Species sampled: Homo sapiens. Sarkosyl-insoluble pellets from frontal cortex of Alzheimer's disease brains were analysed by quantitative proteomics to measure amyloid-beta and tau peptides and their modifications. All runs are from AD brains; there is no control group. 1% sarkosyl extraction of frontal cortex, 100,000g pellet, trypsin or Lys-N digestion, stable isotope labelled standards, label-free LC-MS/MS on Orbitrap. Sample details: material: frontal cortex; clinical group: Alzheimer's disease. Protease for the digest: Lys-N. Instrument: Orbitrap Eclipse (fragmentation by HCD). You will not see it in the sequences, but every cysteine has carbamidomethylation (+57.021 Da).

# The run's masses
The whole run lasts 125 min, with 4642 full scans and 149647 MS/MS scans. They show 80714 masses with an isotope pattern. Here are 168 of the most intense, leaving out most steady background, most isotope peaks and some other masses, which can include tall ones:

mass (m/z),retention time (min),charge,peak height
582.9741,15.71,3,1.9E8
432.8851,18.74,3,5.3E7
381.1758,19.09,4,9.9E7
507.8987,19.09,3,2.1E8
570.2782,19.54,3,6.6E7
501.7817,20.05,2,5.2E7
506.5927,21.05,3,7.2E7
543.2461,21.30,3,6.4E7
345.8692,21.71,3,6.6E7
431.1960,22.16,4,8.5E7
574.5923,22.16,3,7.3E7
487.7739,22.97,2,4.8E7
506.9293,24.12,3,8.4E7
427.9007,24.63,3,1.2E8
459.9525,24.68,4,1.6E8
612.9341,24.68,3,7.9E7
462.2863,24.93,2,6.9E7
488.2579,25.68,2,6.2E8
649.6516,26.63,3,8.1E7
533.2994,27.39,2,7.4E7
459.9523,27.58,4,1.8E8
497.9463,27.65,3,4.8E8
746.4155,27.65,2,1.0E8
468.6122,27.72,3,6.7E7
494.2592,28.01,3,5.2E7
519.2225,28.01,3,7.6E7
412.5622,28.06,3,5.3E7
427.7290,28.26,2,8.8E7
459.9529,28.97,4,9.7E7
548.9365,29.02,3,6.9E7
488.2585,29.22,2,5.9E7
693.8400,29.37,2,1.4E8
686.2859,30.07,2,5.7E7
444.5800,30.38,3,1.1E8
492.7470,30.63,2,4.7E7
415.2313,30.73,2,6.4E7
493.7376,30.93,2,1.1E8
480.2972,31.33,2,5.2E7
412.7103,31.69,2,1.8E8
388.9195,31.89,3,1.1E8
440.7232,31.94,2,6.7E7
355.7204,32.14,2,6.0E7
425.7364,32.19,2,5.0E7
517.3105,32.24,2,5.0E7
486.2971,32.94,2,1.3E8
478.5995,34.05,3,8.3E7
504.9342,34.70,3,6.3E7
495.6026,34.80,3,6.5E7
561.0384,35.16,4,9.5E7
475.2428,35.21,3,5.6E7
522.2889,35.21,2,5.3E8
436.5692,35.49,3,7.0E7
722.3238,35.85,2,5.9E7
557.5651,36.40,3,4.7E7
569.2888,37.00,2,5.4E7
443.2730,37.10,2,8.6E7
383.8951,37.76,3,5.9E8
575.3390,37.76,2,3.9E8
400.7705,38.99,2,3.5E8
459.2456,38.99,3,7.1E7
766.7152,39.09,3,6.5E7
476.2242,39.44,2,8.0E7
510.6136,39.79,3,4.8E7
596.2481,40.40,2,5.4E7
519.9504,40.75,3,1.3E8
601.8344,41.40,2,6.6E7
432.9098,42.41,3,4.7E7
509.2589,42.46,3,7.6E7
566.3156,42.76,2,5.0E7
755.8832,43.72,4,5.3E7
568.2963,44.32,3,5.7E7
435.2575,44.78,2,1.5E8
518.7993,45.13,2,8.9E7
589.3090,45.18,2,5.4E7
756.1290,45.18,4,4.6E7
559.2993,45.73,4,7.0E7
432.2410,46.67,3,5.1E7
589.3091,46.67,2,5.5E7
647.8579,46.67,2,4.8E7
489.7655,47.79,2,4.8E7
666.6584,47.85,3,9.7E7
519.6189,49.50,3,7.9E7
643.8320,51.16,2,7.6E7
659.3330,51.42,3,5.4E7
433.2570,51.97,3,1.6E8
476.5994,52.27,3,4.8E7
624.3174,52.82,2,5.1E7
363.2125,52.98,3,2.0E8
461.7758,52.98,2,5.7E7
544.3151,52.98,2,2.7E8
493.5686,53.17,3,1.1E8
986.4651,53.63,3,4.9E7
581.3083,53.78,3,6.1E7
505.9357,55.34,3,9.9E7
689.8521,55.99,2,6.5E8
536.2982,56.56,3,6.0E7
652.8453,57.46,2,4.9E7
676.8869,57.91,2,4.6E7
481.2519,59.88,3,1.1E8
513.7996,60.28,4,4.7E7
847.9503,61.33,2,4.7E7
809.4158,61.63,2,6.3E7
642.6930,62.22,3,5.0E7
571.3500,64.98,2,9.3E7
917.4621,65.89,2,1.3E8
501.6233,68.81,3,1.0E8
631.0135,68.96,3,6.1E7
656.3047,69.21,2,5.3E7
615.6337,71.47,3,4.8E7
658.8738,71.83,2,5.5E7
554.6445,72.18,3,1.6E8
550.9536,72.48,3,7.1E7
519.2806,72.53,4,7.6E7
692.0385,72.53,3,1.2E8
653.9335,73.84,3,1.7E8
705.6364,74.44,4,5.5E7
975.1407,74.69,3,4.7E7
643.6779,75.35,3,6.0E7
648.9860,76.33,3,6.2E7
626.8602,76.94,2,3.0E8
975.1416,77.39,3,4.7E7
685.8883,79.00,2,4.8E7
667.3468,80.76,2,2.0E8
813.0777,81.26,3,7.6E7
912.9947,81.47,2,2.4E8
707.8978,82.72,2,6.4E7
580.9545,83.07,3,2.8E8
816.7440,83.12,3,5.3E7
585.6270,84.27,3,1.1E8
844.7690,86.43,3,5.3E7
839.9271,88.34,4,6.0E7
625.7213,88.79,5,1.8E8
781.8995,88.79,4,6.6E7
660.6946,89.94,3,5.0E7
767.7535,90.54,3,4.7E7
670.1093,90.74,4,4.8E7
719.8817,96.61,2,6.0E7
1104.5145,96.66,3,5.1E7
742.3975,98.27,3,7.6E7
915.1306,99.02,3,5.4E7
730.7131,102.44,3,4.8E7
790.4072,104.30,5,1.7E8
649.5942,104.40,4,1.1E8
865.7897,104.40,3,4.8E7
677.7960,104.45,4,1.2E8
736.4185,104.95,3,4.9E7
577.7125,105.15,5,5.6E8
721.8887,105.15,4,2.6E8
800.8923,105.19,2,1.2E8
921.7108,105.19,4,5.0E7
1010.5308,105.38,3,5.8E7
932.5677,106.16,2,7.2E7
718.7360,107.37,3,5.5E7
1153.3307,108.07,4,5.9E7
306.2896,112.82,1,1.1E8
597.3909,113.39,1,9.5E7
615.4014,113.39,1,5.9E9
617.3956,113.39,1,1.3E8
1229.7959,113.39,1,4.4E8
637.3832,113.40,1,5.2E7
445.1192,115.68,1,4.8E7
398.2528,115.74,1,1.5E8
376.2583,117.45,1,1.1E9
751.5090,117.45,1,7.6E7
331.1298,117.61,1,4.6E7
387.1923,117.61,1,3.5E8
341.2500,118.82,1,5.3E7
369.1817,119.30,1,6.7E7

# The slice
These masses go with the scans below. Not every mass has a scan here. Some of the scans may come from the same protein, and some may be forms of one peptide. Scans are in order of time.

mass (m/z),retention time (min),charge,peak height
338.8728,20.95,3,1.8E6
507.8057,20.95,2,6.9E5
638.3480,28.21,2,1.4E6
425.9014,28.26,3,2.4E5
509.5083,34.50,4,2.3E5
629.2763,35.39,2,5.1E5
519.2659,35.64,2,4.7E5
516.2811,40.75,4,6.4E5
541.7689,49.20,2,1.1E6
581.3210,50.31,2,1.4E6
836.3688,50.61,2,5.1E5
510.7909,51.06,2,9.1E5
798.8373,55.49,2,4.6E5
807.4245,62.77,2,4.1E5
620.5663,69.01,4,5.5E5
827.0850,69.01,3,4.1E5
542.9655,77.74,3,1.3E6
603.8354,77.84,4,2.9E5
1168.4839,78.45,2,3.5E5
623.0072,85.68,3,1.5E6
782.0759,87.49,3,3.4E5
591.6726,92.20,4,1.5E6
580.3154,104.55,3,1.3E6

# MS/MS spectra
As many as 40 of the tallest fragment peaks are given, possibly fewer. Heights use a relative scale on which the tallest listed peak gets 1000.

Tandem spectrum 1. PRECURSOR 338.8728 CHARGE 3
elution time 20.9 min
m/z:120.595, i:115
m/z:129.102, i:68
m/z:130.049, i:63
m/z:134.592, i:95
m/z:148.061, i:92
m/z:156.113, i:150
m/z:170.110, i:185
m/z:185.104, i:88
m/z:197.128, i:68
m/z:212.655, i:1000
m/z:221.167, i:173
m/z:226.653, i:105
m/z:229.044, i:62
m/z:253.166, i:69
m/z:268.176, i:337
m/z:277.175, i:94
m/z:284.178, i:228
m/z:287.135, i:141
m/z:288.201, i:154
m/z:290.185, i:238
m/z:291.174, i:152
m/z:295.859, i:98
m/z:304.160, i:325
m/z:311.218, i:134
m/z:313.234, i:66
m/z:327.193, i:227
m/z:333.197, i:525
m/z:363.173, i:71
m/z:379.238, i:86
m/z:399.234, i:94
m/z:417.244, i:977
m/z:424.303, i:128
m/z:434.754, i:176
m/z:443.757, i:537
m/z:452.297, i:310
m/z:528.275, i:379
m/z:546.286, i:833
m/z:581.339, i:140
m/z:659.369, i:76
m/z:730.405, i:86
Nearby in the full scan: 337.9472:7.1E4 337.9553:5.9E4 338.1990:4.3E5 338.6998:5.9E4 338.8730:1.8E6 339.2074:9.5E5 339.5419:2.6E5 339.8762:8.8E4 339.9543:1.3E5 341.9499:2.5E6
Peptide: KRALEIRE (near certain, 99%)
Protein: Kinesin light chain 1 (KLC1, Q07866) (or a close relative)
Peaks accounted for:
130.049,y1-18
134.592,b2-17^2
148.061,y1
170.110,b3-17^2
226.653,b4-17^2
268.176,b2-17
287.135,y2-17
291.174,b5-17^2
304.160,y2
333.197,precursor-17^3
399.234,y3-18
417.244,y3
434.754,y7-18^2
443.757,y7^2
452.297,b4-17
528.275,y4-18
546.286,y4
581.339,b5-17
659.369,y5
730.405,y6

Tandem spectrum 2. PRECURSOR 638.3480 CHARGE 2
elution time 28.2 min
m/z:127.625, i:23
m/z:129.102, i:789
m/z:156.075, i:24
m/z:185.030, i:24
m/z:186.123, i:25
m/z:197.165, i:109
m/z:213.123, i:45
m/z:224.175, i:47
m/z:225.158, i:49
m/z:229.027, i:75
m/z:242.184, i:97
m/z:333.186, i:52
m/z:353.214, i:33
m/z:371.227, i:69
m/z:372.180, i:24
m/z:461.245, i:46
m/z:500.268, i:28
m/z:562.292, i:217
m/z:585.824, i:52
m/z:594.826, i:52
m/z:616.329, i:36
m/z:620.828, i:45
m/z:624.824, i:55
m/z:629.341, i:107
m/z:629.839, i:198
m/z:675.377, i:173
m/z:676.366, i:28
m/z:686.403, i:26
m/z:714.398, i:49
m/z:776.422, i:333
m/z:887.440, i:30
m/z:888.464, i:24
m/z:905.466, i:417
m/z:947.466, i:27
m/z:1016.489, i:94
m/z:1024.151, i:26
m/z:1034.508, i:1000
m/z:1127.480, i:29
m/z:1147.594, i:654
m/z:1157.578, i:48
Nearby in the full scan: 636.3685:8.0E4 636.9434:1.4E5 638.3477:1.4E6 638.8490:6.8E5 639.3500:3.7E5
Peptide: KLEETITQARS (near certain, 99%)
Protein: a variant or close relative of Voltage-dependent calcium channel subunit alpha-2/delta-1 (CACNA2D1, P54289)
Peaks accounted for:
224.175,b2-18
225.158,b2-17
242.184,b2
333.186,y3
353.214,b3-18
371.227,b3
461.245,y4
500.268,b4
562.292,y5
585.824,b10^2
629.341,precursor-18^2
629.839,precursor-17^2
675.377,y6
686.403,a6
714.398,b6
776.422,y7
905.466,y8
1016.489,y9-18
1034.508,y9
1147.594,y10

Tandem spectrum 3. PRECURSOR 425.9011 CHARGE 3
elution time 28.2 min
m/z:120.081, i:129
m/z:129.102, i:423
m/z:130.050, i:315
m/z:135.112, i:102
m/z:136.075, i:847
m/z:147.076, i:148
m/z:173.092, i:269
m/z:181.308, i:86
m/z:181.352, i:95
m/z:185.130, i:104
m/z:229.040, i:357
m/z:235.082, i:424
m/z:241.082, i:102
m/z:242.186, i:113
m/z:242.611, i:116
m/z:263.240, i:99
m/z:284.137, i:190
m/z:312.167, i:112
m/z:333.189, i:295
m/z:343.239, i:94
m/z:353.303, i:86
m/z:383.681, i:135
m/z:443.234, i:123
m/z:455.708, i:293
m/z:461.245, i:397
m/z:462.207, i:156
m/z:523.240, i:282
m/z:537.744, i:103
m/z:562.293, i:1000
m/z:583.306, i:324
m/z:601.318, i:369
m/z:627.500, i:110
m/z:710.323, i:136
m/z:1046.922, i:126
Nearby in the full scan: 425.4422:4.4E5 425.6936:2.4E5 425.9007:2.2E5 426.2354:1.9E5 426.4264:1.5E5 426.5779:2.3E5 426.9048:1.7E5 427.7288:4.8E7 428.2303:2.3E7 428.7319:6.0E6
Same neutral mass as scan 2, in a different charge state and at about the same time. The peaks in common include scan 2's b2, y3, y4 and y5.
Peptide: KLEETITQARS (near certain, 99%)
Protein: a variant or close relative of Voltage-dependent calcium channel subunit alpha-2/delta-1 (CACNA2D1, P54289)
Peaks accounted for:
242.186,b2
333.189,y3
443.234,y4-18
461.245,y4
562.293,y5
583.306,b5-18
601.318,b5

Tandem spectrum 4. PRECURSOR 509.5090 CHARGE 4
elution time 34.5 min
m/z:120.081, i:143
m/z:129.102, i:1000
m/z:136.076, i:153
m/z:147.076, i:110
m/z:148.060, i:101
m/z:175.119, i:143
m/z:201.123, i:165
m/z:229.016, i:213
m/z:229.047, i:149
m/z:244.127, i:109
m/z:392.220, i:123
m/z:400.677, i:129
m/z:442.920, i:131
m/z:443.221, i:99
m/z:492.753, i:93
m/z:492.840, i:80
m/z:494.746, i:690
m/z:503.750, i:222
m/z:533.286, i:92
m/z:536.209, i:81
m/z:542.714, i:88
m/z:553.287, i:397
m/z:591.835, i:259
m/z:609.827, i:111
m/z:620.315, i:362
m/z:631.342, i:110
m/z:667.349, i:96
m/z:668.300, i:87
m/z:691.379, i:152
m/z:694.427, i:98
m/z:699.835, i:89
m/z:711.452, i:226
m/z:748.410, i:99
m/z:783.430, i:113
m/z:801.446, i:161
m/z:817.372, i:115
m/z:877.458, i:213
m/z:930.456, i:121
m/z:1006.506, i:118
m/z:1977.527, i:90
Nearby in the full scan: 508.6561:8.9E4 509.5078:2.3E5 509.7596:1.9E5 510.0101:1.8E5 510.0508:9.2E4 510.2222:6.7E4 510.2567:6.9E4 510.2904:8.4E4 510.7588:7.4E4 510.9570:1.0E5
Peptide: KKDDESNLVEEKSNMIR (near certain, 99%)
Protein: Kinesin light chain 1 (KLC1, Q07866)
Peaks accounted for:
129.102,b2^2
175.119,y1
244.127,b4^2
400.677,b7-17^2
494.746,y8-18^2
503.750,y8^2
533.286,y4
553.287,y9^2
609.827,y10^2
620.315,y5
699.835,b12-17^2
748.410,y6
817.372,b7
877.458,y7
930.456,b8
1006.506,y8

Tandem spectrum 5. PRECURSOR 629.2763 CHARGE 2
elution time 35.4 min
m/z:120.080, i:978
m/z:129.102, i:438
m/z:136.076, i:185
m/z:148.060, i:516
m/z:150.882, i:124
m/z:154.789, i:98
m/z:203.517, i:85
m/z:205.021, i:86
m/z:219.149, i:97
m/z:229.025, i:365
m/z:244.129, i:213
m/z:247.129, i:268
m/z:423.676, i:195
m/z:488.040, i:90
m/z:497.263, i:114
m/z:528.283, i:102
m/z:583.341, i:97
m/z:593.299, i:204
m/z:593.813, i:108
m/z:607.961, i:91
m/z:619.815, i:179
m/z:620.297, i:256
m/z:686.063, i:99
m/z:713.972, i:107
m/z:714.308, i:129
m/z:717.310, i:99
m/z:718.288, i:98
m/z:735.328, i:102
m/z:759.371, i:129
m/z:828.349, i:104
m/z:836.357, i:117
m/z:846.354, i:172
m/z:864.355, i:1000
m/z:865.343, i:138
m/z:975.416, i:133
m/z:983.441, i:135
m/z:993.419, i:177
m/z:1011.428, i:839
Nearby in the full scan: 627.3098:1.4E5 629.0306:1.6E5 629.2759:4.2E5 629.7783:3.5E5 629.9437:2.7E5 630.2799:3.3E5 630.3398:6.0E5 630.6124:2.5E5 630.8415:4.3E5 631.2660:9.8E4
Peptide: KEDSSSTEFVE (very likely, 90%)
Protein: Sorting nexin-2 (SNX2, O60749)
Peaks accounted for:
120.080,F immonium
148.060,y1
247.129,y2
423.676,b8-18^2
717.310,b7-18
718.288,b7-17
735.328,b7
846.354,b8-18
864.355,b8
993.419,b9-18
1011.428,b9

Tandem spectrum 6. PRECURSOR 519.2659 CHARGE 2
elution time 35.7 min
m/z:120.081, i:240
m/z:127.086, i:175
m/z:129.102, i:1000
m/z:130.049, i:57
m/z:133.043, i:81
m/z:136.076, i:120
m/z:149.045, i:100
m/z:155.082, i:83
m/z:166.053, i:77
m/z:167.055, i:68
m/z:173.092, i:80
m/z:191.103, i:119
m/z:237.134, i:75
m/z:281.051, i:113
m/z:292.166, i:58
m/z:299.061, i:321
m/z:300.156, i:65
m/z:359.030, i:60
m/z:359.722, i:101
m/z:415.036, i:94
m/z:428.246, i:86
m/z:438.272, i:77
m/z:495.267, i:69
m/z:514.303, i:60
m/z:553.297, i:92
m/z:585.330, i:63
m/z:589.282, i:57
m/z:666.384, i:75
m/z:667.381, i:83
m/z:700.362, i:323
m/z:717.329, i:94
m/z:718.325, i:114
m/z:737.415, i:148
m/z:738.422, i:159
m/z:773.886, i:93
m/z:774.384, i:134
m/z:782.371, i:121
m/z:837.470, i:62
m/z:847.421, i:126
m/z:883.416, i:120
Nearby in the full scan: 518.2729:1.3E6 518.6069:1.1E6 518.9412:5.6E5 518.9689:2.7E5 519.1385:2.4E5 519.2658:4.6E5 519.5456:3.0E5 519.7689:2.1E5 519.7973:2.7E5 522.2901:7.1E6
Peptide: KAATAAADFTA (very likely, 90%)
Protein: Serine-threonine kinase receptor-associated protein (STRAP, Q9Y3F4)
Peaks accounted for:
120.081,F immonium
173.092,y2-18
191.103,y2
514.303,b6
585.330,b7
700.362,b8
847.421,b9
Looks chimeric with: KEAVCEVALDYKK (3+, m/z 518.27): y3 438.272, y4 553.297, y5 666.384, y6 737.415

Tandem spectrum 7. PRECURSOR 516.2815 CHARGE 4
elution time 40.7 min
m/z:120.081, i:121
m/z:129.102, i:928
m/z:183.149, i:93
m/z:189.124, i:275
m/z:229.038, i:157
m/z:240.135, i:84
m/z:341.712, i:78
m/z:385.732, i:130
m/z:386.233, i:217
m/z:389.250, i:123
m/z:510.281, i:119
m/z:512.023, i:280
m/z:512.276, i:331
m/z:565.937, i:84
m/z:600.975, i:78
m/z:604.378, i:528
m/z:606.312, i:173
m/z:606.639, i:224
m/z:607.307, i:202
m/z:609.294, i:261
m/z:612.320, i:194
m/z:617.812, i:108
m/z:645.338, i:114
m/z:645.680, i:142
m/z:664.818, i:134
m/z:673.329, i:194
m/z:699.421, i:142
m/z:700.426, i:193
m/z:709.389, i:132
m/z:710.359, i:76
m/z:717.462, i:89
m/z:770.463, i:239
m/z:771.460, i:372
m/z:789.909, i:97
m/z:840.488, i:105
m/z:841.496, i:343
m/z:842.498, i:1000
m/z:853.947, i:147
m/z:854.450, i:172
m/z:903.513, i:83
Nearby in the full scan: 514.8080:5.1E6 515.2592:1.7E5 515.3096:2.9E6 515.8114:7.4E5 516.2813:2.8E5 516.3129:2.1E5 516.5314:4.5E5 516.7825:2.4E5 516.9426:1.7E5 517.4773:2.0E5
Peptide: KVQQGERDFEQISKTIR (near certain, 99%)
Protein: Sorting nexin-2 (SNX2, O60749)
Peaks accounted for:
120.081,F immonium
389.250,y3
512.023,precursor-17^4
512.276,precursor-17^4 isotope
604.378,y5
609.294,b10^2
612.320,y15^3
645.338,y16^3
664.818,b11-17^2
673.329,b11^2
700.426,y6-17
717.462,y6
789.909,y13^2
853.947,y14^2
854.450,y14^2 isotope

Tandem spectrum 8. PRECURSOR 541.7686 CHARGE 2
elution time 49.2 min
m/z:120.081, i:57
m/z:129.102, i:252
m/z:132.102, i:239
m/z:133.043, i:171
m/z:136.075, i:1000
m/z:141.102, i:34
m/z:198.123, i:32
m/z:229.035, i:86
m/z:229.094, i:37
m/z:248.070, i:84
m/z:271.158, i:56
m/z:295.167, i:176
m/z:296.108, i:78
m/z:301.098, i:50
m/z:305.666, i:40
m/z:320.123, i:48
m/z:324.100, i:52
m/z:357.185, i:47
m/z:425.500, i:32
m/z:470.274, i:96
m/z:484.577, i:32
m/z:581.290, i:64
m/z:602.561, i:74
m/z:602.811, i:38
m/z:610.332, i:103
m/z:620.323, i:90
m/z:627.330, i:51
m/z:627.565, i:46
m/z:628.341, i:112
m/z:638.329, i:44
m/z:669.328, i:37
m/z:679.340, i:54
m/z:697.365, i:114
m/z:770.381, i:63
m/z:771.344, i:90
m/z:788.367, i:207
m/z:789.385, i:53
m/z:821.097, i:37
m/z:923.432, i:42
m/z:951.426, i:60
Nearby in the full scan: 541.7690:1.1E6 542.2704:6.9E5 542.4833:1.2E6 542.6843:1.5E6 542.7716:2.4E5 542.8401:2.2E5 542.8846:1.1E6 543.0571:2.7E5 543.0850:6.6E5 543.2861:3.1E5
Peptide: KNNLASCYL (near certain, 99%)
Protein: Kinesin light chain 1 (KLC1, Q07866) (or a close relative)
Peaks accounted for:
132.102,y1
133.043,C(cam) immonium
136.075,Y immonium
229.094,int NN
248.070,int SC
271.158,b5^2
295.167,y2
296.108,int CY-28
305.666,b6-18^2
324.100,int CY
357.185,b3
470.274,b4
610.332,b6-18
628.341,b6
771.344,b7-17
788.367,b7
951.426,b8

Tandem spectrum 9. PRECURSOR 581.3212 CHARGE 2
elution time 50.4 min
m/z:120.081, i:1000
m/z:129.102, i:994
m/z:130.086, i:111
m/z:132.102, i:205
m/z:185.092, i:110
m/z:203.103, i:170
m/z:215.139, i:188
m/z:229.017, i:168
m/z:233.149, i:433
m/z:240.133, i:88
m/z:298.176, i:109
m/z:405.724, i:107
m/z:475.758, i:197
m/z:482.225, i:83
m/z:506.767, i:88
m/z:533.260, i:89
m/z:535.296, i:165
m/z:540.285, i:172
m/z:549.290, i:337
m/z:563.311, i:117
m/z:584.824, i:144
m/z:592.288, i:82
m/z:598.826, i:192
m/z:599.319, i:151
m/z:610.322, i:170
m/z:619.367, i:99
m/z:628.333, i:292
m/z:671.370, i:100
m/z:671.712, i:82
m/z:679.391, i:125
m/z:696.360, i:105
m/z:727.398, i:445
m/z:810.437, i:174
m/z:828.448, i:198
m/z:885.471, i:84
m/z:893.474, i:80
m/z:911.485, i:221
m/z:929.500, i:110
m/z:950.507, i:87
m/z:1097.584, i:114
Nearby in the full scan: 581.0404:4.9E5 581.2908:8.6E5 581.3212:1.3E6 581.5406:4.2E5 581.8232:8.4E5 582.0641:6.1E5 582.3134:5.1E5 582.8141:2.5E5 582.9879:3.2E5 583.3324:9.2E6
Peptide: KVDSPTVTTTL (near certain, 99%)
Protein: Kinesin light chain 1 (KLC1, Q07866)
Peaks accounted for:
132.102,y1
215.139,y2-18
233.149,y2
298.176,int PTV
405.724,b8-18^2
506.767,b10-18^2
610.322,b6-18
628.333,b6
727.398,b7
810.437,b8-18
828.448,b8
911.485,b9-18
929.500,b9

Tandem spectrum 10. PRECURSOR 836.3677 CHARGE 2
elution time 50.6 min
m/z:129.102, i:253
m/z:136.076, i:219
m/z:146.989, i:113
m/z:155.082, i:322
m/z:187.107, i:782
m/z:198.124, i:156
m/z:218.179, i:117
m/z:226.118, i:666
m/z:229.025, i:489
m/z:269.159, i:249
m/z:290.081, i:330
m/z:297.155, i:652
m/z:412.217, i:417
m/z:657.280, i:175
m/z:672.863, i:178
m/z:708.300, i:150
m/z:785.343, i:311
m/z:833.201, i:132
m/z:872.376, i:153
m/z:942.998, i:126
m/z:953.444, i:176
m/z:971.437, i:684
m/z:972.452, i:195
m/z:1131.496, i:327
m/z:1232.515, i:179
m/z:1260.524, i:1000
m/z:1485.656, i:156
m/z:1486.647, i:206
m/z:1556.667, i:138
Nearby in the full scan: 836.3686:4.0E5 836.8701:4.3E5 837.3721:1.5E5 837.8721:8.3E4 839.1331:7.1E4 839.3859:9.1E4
Peptide: KSYDYQSVCEPGAAP (near certain, 99%)
Protein: Voltage-dependent calcium channel subunit alpha-2/delta-1 (CACNA2D1, P54289)
Peaks accounted for:
136.076,Y immonium
155.082,int PG
187.107,y2
198.124,b2-18
226.118,int PGA
290.081,int CE
297.155,y4-18
412.217,y5
657.280,b5
785.343,b6
872.376,b7
953.444,b8-18
971.437,b8
1131.496,b9
1232.515,a10
1260.524,b10
1485.656,b13
1486.647,b13 isotope
1556.667,b14

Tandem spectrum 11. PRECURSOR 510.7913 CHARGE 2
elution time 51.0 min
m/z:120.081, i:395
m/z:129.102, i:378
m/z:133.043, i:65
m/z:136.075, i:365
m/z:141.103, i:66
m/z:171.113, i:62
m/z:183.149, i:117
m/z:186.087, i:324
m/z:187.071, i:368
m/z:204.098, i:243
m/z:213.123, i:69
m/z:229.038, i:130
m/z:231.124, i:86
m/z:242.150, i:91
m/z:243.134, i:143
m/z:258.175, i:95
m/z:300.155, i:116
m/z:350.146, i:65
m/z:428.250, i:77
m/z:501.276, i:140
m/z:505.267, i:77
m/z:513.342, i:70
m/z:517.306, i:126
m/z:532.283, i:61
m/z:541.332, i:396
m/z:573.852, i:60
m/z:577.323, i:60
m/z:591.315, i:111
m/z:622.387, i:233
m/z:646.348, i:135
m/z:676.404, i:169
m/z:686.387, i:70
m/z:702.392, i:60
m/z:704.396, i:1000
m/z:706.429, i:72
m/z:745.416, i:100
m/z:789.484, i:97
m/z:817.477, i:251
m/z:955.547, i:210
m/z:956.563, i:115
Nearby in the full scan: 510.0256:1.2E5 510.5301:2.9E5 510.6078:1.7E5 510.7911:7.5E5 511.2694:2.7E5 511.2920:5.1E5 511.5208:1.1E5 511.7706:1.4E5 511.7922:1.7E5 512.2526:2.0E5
Peptide: KAVEIYIQG (very likely, 95%)
Protein: Voltage-dependent calcium channel subunit alpha-2/delta-1 (CACNA2D1, P54289)
Peaks accounted for:
136.075,Y immonium
171.113,int AV
186.087,y2-18
187.071,y2-17
204.098,y2
242.150,int IQ
243.134,int EI
300.155,y3-17
428.250,b4
505.267,int VEIY
513.342,a5
541.332,b5
676.404,a6
686.387,b6-18
704.396,b6
789.484,a7
817.477,b7

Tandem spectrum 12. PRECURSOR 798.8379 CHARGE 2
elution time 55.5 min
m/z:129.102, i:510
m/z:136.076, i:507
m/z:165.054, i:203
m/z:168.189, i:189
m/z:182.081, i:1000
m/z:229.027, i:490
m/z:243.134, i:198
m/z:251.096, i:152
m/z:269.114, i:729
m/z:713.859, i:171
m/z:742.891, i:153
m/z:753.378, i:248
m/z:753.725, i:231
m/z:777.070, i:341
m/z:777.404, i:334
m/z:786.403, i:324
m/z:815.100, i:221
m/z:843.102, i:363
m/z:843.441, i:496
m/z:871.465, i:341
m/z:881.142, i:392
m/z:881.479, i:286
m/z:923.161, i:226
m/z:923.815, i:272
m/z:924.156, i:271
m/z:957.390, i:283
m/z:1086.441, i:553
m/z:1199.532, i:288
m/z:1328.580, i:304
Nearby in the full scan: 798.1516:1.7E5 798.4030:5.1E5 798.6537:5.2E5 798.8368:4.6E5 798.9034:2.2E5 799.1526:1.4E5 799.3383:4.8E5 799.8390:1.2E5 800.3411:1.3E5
Peptide: KYDYNSGEELESY (very likely, 90%)
Protein: Serine-threonine kinase receptor-associated protein (STRAP, Q9Y3F4)
Peaks accounted for:
136.076,Y immonium
182.081,y1
269.114,y2
957.390,b8
1086.441,b9
1199.532,b10
1328.580,b11

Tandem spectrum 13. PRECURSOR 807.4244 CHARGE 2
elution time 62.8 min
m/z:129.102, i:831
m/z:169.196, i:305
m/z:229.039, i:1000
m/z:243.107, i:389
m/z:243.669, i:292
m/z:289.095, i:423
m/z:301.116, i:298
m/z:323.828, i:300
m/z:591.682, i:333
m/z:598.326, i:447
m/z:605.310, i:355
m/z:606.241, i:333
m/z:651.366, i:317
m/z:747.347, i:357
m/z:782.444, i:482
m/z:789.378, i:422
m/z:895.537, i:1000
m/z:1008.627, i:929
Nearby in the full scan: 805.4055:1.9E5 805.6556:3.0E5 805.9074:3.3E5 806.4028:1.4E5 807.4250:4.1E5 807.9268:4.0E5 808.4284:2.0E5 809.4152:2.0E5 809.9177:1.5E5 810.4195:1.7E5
Peptide: KQLNNLALLCQNQG (very likely, 90%)
Protein: Kinesin light chain 1 (KLC1, Q07866) (or a close relative)
Peaks accounted for:
301.116,y3-17
598.326,b5
606.241,y5
782.444,b7
895.537,b8
1008.627,b9

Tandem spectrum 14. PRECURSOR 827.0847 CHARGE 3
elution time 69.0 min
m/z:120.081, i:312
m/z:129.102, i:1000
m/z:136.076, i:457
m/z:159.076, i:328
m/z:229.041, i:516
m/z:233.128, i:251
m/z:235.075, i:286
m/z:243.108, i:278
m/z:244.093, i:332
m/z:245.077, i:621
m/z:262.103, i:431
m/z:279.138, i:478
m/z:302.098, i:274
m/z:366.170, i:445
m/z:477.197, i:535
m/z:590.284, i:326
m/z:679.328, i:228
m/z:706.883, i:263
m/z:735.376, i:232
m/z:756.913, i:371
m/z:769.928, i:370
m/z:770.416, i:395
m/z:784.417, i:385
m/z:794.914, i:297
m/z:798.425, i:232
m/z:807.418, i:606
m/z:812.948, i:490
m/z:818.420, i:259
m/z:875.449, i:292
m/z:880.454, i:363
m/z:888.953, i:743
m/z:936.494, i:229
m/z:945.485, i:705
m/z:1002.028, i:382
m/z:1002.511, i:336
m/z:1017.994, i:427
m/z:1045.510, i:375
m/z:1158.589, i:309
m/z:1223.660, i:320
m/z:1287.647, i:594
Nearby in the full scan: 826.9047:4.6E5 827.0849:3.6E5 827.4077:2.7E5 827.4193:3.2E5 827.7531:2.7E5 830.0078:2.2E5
Peptide: KHIVKTVDFTQDSNYLLTGGQD (very likely, 90%)
Protein: Serine-threonine kinase receptor-associated protein (STRAP, Q9Y3F4)
Peaks accounted for:
120.081,F immonium
136.076,Y immonium
159.076,int TG
243.108,int GGQ
244.093,y2-18
245.077,y2-17
262.103,y2
302.098,y3-17
477.197,y5
590.284,y6
706.883,b12^2
798.425,b14-18^2
807.418,b14^2
888.953,b15^2
936.494,b16-18^2
945.485,b16^2
1002.028,b17^2

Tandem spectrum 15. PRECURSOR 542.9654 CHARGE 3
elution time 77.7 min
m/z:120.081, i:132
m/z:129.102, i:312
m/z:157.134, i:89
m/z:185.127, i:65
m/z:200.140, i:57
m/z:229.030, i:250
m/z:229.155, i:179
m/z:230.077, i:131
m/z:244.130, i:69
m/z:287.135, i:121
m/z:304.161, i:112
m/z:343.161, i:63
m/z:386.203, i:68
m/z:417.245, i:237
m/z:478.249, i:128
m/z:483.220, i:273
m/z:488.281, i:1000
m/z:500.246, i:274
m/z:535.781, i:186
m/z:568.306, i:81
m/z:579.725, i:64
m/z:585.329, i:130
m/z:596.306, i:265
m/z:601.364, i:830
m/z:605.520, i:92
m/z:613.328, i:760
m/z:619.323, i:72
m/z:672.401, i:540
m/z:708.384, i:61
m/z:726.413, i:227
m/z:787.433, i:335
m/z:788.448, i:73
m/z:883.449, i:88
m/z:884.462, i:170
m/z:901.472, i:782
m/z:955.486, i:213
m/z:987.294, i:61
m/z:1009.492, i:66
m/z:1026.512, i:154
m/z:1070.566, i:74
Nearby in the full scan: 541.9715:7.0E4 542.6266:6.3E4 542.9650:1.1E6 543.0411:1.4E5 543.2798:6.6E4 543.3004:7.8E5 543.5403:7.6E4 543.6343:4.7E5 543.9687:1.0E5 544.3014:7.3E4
Peptide: KDAANLLNDALAIRE (near certain, 99%)
Protein: Kinesin light chain 1 (KLC1, Q07866)
Peaks accounted for:
157.134,int AL-28
185.127,int AL
230.077,int ND
244.130,b2
287.135,y2-17
304.161,y2
343.161,int LND
386.203,b4
417.245,y3
478.249,b9^2
483.220,b5-17
488.281,y4
500.246,b5
596.306,b6-17
601.364,y5
613.328,b6
672.401,y6
726.413,b7
787.433,y7
883.449,y8-18
901.472,y8
955.486,b9
1009.492,b10-17
1026.512,b10

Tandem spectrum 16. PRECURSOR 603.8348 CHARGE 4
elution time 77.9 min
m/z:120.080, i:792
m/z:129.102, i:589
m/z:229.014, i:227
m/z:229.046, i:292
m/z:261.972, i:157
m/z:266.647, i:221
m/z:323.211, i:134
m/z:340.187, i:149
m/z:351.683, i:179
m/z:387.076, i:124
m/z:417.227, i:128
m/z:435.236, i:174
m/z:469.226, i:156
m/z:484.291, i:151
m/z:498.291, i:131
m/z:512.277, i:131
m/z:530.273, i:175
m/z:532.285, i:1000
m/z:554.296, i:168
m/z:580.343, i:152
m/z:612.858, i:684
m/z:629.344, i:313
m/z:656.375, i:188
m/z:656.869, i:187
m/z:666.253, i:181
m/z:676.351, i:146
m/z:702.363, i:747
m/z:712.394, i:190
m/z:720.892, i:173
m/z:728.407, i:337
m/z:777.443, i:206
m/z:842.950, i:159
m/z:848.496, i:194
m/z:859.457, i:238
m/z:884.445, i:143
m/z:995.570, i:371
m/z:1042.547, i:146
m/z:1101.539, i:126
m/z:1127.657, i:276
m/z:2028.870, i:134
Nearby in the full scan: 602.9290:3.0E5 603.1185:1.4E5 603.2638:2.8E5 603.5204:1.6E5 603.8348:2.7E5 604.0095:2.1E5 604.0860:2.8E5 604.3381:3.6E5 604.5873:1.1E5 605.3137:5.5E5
Peptide: KQICVVMLESPPKGVTIPYRP (near certain, 99%)
Protein: Isoform 4 of Poly(rC)-binding protein 2 (PCBP2, Q15366-4) (or a close relative)
Peaks accounted for:
120.080,b2-18^2
266.647,y4^2
417.227,y3-18
435.236,y3
530.273,b4
532.285,y4
580.343,int PPKGVT
612.858,y11^2
629.344,b5
656.375,y12^2
712.394,y13-17^2
720.892,y13^2
728.407,b6
777.443,y14^2
842.950,y15^2
859.457,b7
1127.657,y10

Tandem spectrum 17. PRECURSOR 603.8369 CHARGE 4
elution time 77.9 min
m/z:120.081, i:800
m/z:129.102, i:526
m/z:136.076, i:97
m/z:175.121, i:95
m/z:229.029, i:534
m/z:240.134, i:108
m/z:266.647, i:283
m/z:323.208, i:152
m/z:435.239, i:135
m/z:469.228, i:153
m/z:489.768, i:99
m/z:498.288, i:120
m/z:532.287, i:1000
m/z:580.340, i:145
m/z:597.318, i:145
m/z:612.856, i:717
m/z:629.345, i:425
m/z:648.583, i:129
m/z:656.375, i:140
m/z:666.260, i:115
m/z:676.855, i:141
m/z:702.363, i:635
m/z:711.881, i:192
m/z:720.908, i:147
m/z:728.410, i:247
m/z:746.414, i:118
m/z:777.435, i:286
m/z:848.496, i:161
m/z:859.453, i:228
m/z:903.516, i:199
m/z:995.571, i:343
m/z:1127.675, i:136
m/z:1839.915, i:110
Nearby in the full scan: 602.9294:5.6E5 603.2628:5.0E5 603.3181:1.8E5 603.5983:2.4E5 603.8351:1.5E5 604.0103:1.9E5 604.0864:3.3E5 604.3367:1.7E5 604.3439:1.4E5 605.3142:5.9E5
Same precursor as scan 16 and at about the same time. The peaks in common include scan 16's y3, y4, y4^2, y10, y11^2, y12^2, y13^2 and y14^2.
Peptide: KQICVVMLESPPKGVTIPYRP (very likely, 90%)
Protein: Isoform 4 of Poly(rC)-binding protein 2 (PCBP2, Q15366-4) (or a close relative)
Peaks accounted for:
120.081,b2-18^2
136.076,Y immonium
240.134,b2-17
266.647,y4^2
323.208,int PPK
435.239,y3
532.287,y4
612.856,y11^2
629.345,b5
656.375,y12^2
711.881,y13-18^2
720.908,y13^2
728.410,b6
746.414,y6
777.435,y14^2
859.453,b7
1127.675,y10

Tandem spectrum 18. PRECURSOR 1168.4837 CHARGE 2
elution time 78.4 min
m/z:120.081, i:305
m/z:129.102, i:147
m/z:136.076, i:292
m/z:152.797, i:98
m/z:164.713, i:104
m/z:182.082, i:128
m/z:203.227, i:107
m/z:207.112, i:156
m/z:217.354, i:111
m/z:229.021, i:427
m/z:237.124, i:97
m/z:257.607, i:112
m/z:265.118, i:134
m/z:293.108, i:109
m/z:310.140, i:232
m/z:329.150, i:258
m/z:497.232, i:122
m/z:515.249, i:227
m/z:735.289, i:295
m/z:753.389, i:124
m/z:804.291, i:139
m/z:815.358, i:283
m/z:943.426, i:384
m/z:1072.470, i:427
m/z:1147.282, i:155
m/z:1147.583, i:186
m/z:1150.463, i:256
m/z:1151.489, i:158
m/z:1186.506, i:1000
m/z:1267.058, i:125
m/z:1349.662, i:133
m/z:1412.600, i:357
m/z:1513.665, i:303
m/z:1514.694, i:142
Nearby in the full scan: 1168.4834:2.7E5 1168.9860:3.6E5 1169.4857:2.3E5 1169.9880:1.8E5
Peptide: KEAGENWQENPETYEDSFY (near certain, 99%)
Protein: Voltage-dependent calcium channel subunit alpha-2/delta-1 (CACNA2D1, P54289)
Peaks accounted for:
120.081,F immonium
136.076,Y immonium
182.082,y1
237.124,int TY-28
265.118,int TY
329.150,y2
497.232,b5-18
515.249,b5
735.289,int PETYED
815.358,b7
943.426,b8
1072.470,b9
1150.463,y9
1186.506,b10
1412.600,b12
1513.665,b13

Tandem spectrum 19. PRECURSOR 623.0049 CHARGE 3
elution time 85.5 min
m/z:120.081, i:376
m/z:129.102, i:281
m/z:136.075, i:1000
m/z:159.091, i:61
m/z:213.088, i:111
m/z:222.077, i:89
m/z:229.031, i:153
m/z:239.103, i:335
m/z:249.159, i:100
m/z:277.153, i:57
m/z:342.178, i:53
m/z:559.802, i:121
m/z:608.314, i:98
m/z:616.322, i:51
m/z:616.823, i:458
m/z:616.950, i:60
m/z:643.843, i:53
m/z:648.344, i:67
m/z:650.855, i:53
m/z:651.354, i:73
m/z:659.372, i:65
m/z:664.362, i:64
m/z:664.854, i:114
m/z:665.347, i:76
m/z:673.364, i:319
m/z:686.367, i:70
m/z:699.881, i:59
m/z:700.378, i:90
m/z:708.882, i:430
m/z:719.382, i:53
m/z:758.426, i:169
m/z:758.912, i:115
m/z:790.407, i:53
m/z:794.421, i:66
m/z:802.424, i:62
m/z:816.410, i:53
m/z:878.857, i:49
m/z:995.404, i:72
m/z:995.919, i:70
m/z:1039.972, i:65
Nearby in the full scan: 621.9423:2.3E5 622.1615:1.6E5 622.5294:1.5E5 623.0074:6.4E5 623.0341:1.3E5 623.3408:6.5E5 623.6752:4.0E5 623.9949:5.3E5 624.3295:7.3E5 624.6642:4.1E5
Peptide: KDHPAVAATLNNLAVLYG (near certain, 99%)
Protein: Kinesin light chain 1 (KLC1, Q07866) (or a close relative)
Peaks accounted for:
136.075,Y immonium
239.103,y2
249.159,int LY-28
277.153,int LY
342.178,int LNN
559.802,b11^2
608.314,b12-17^2
616.823,b12^2
648.344,b6
664.362,b13-18^2
664.854,b13-17^2
673.364,b13^2
699.881,b14-18^2
700.378,b14-17^2
708.882,b14^2
719.382,b7
758.426,b15^2

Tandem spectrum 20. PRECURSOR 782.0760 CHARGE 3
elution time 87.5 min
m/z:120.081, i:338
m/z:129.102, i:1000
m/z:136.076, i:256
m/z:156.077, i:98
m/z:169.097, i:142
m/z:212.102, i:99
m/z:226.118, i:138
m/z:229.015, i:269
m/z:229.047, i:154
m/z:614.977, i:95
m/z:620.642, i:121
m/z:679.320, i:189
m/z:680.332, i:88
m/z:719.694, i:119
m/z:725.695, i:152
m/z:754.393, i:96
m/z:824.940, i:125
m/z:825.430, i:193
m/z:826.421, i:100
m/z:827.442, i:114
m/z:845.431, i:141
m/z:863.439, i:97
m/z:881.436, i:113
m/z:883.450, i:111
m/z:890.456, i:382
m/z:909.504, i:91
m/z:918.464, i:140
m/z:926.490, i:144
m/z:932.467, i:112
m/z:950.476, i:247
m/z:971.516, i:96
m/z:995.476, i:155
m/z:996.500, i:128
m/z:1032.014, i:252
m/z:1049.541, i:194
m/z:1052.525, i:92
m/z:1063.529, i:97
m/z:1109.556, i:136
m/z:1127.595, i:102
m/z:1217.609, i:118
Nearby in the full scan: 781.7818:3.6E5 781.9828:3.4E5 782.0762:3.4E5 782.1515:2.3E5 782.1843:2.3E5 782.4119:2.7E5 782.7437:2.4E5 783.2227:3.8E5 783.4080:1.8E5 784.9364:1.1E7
Peptide: KTPQICVVGSGPAGFYTAQHLL (toss-up, 60%)
Protein: NADPH:adrenodoxin oxidoreductase, mitochondrial (FDXR, P22570), if the peptide is right
Peaks accounted for:
120.081,F immonium
136.076,Y immonium
827.442,b7
909.504,b8-17
1049.541,y9
1109.556,b11-18
1127.595,b11
1217.609,y11

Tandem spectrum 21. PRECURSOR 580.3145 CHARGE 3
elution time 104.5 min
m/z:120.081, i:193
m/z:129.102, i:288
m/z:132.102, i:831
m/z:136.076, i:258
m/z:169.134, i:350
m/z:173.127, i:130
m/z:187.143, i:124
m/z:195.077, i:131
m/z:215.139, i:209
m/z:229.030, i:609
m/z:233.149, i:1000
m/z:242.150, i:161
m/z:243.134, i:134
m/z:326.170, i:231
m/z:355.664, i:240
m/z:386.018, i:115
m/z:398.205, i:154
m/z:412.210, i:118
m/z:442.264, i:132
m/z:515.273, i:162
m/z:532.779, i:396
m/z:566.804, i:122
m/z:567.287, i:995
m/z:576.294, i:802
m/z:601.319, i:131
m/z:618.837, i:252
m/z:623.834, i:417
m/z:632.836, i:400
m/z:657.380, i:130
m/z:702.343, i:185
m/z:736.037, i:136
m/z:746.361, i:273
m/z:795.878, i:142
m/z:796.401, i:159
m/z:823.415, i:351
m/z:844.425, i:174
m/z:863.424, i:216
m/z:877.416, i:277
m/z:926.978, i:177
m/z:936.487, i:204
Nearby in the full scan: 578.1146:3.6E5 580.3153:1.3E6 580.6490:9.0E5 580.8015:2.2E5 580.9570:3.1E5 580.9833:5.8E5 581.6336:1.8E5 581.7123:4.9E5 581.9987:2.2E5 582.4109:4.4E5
Peptide: KNEHNSILQSLLETL (near certain, 99%)
Protein: Kinesin light chain 1 (KLC1, Q07866)
Peaks accounted for:
132.102,y1
215.139,y2-18
233.149,y2
242.150,int LQ
243.134,int LE
355.664,b6^2
412.210,b7^2
442.264,int SILQ
532.779,b9^2
567.287,b10-18^2
576.294,b10^2
623.834,b11-18^2
632.836,b11^2
657.380,y6-18
823.415,b7
936.487,b8

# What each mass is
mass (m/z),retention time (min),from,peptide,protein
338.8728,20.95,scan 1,KRALEIRE,KLC1 (or a close relative)
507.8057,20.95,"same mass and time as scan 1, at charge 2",KRALEIRE,KLC1 (or a close relative)
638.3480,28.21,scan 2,KLEETITQARS,a variant or close relative of CACNA2D1
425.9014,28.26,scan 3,KLEETITQARS,a variant or close relative of CACNA2D1
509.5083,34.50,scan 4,KKDDESNLVEEKSNMIR,KLC1
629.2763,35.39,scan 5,KEDSSSTEFVE,SNX2
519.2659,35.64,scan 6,KAATAAADFTA,STRAP
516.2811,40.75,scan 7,KVQQGERDFEQISKTIR,SNX2
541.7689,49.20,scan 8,KNNLASCYL,KLC1 (or a close relative)
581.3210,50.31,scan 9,KVDSPTVTTTL,KLC1
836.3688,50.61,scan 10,KSYDYQSVCEPGAAP,CACNA2D1
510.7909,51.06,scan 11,KAVEIYIQG,CACNA2D1
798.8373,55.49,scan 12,KYDYNSGEELESY,STRAP
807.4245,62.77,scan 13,KQLNNLALLCQNQG,KLC1 (or a close relative)
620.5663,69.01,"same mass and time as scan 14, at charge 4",KHIVKTVDFTQDSNYLLTGGQD,STRAP
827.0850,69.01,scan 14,KHIVKTVDFTQDSNYLLTGGQD,STRAP
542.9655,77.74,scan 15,KDAANLLNDALAIRE,KLC1
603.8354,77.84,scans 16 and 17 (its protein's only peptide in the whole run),KQICVVMLESPPKGVTIPYRP,PCBP2 (or a close relative) (rests on one peptide)
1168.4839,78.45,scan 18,KEAGENWQENPETYEDSFY,CACNA2D1
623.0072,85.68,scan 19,KDHPAVAATLNNLAVLYG,KLC1 (or a close relative)
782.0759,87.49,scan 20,KTPQICVVGSGPAGFYTAQHLL (uncertain),"FDXR, if the peptide is right"
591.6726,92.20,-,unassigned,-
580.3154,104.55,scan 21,KNEHNSILQSLLETL,KLC1

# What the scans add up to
- Scans 1, 4, 8, 9, 13, 15, 19 and 21: 8 peptides of Kinesin light chain 1 (KLC1, Q07866). These scans cover residues 39-53, 57-73, 272-286, 291-308, 321-328, 340-353, 384-392 and 457-467 of its 573 residues. 4 of the peptides could also come from a close relative.
- Scans 2, 3, 10, 11 and 18: 4 peptides of Voltage-dependent calcium channel subunit alpha-2/delta-1 (CACNA2D1, P54289) or of its close relatives.
- Scans 5 and 7: 2 peptides of Sorting nexin-2 (SNX2, O60749). These scans cover residues 223-233 and 456-472 of its 519 residues.
- Scans 6, 12 and 14: 3 peptides of Serine-threonine kinase receptor-associated protein (STRAP, Q9Y3F4). These scans cover residues 73-83, 100-121 and 249-261 of its 350 residues.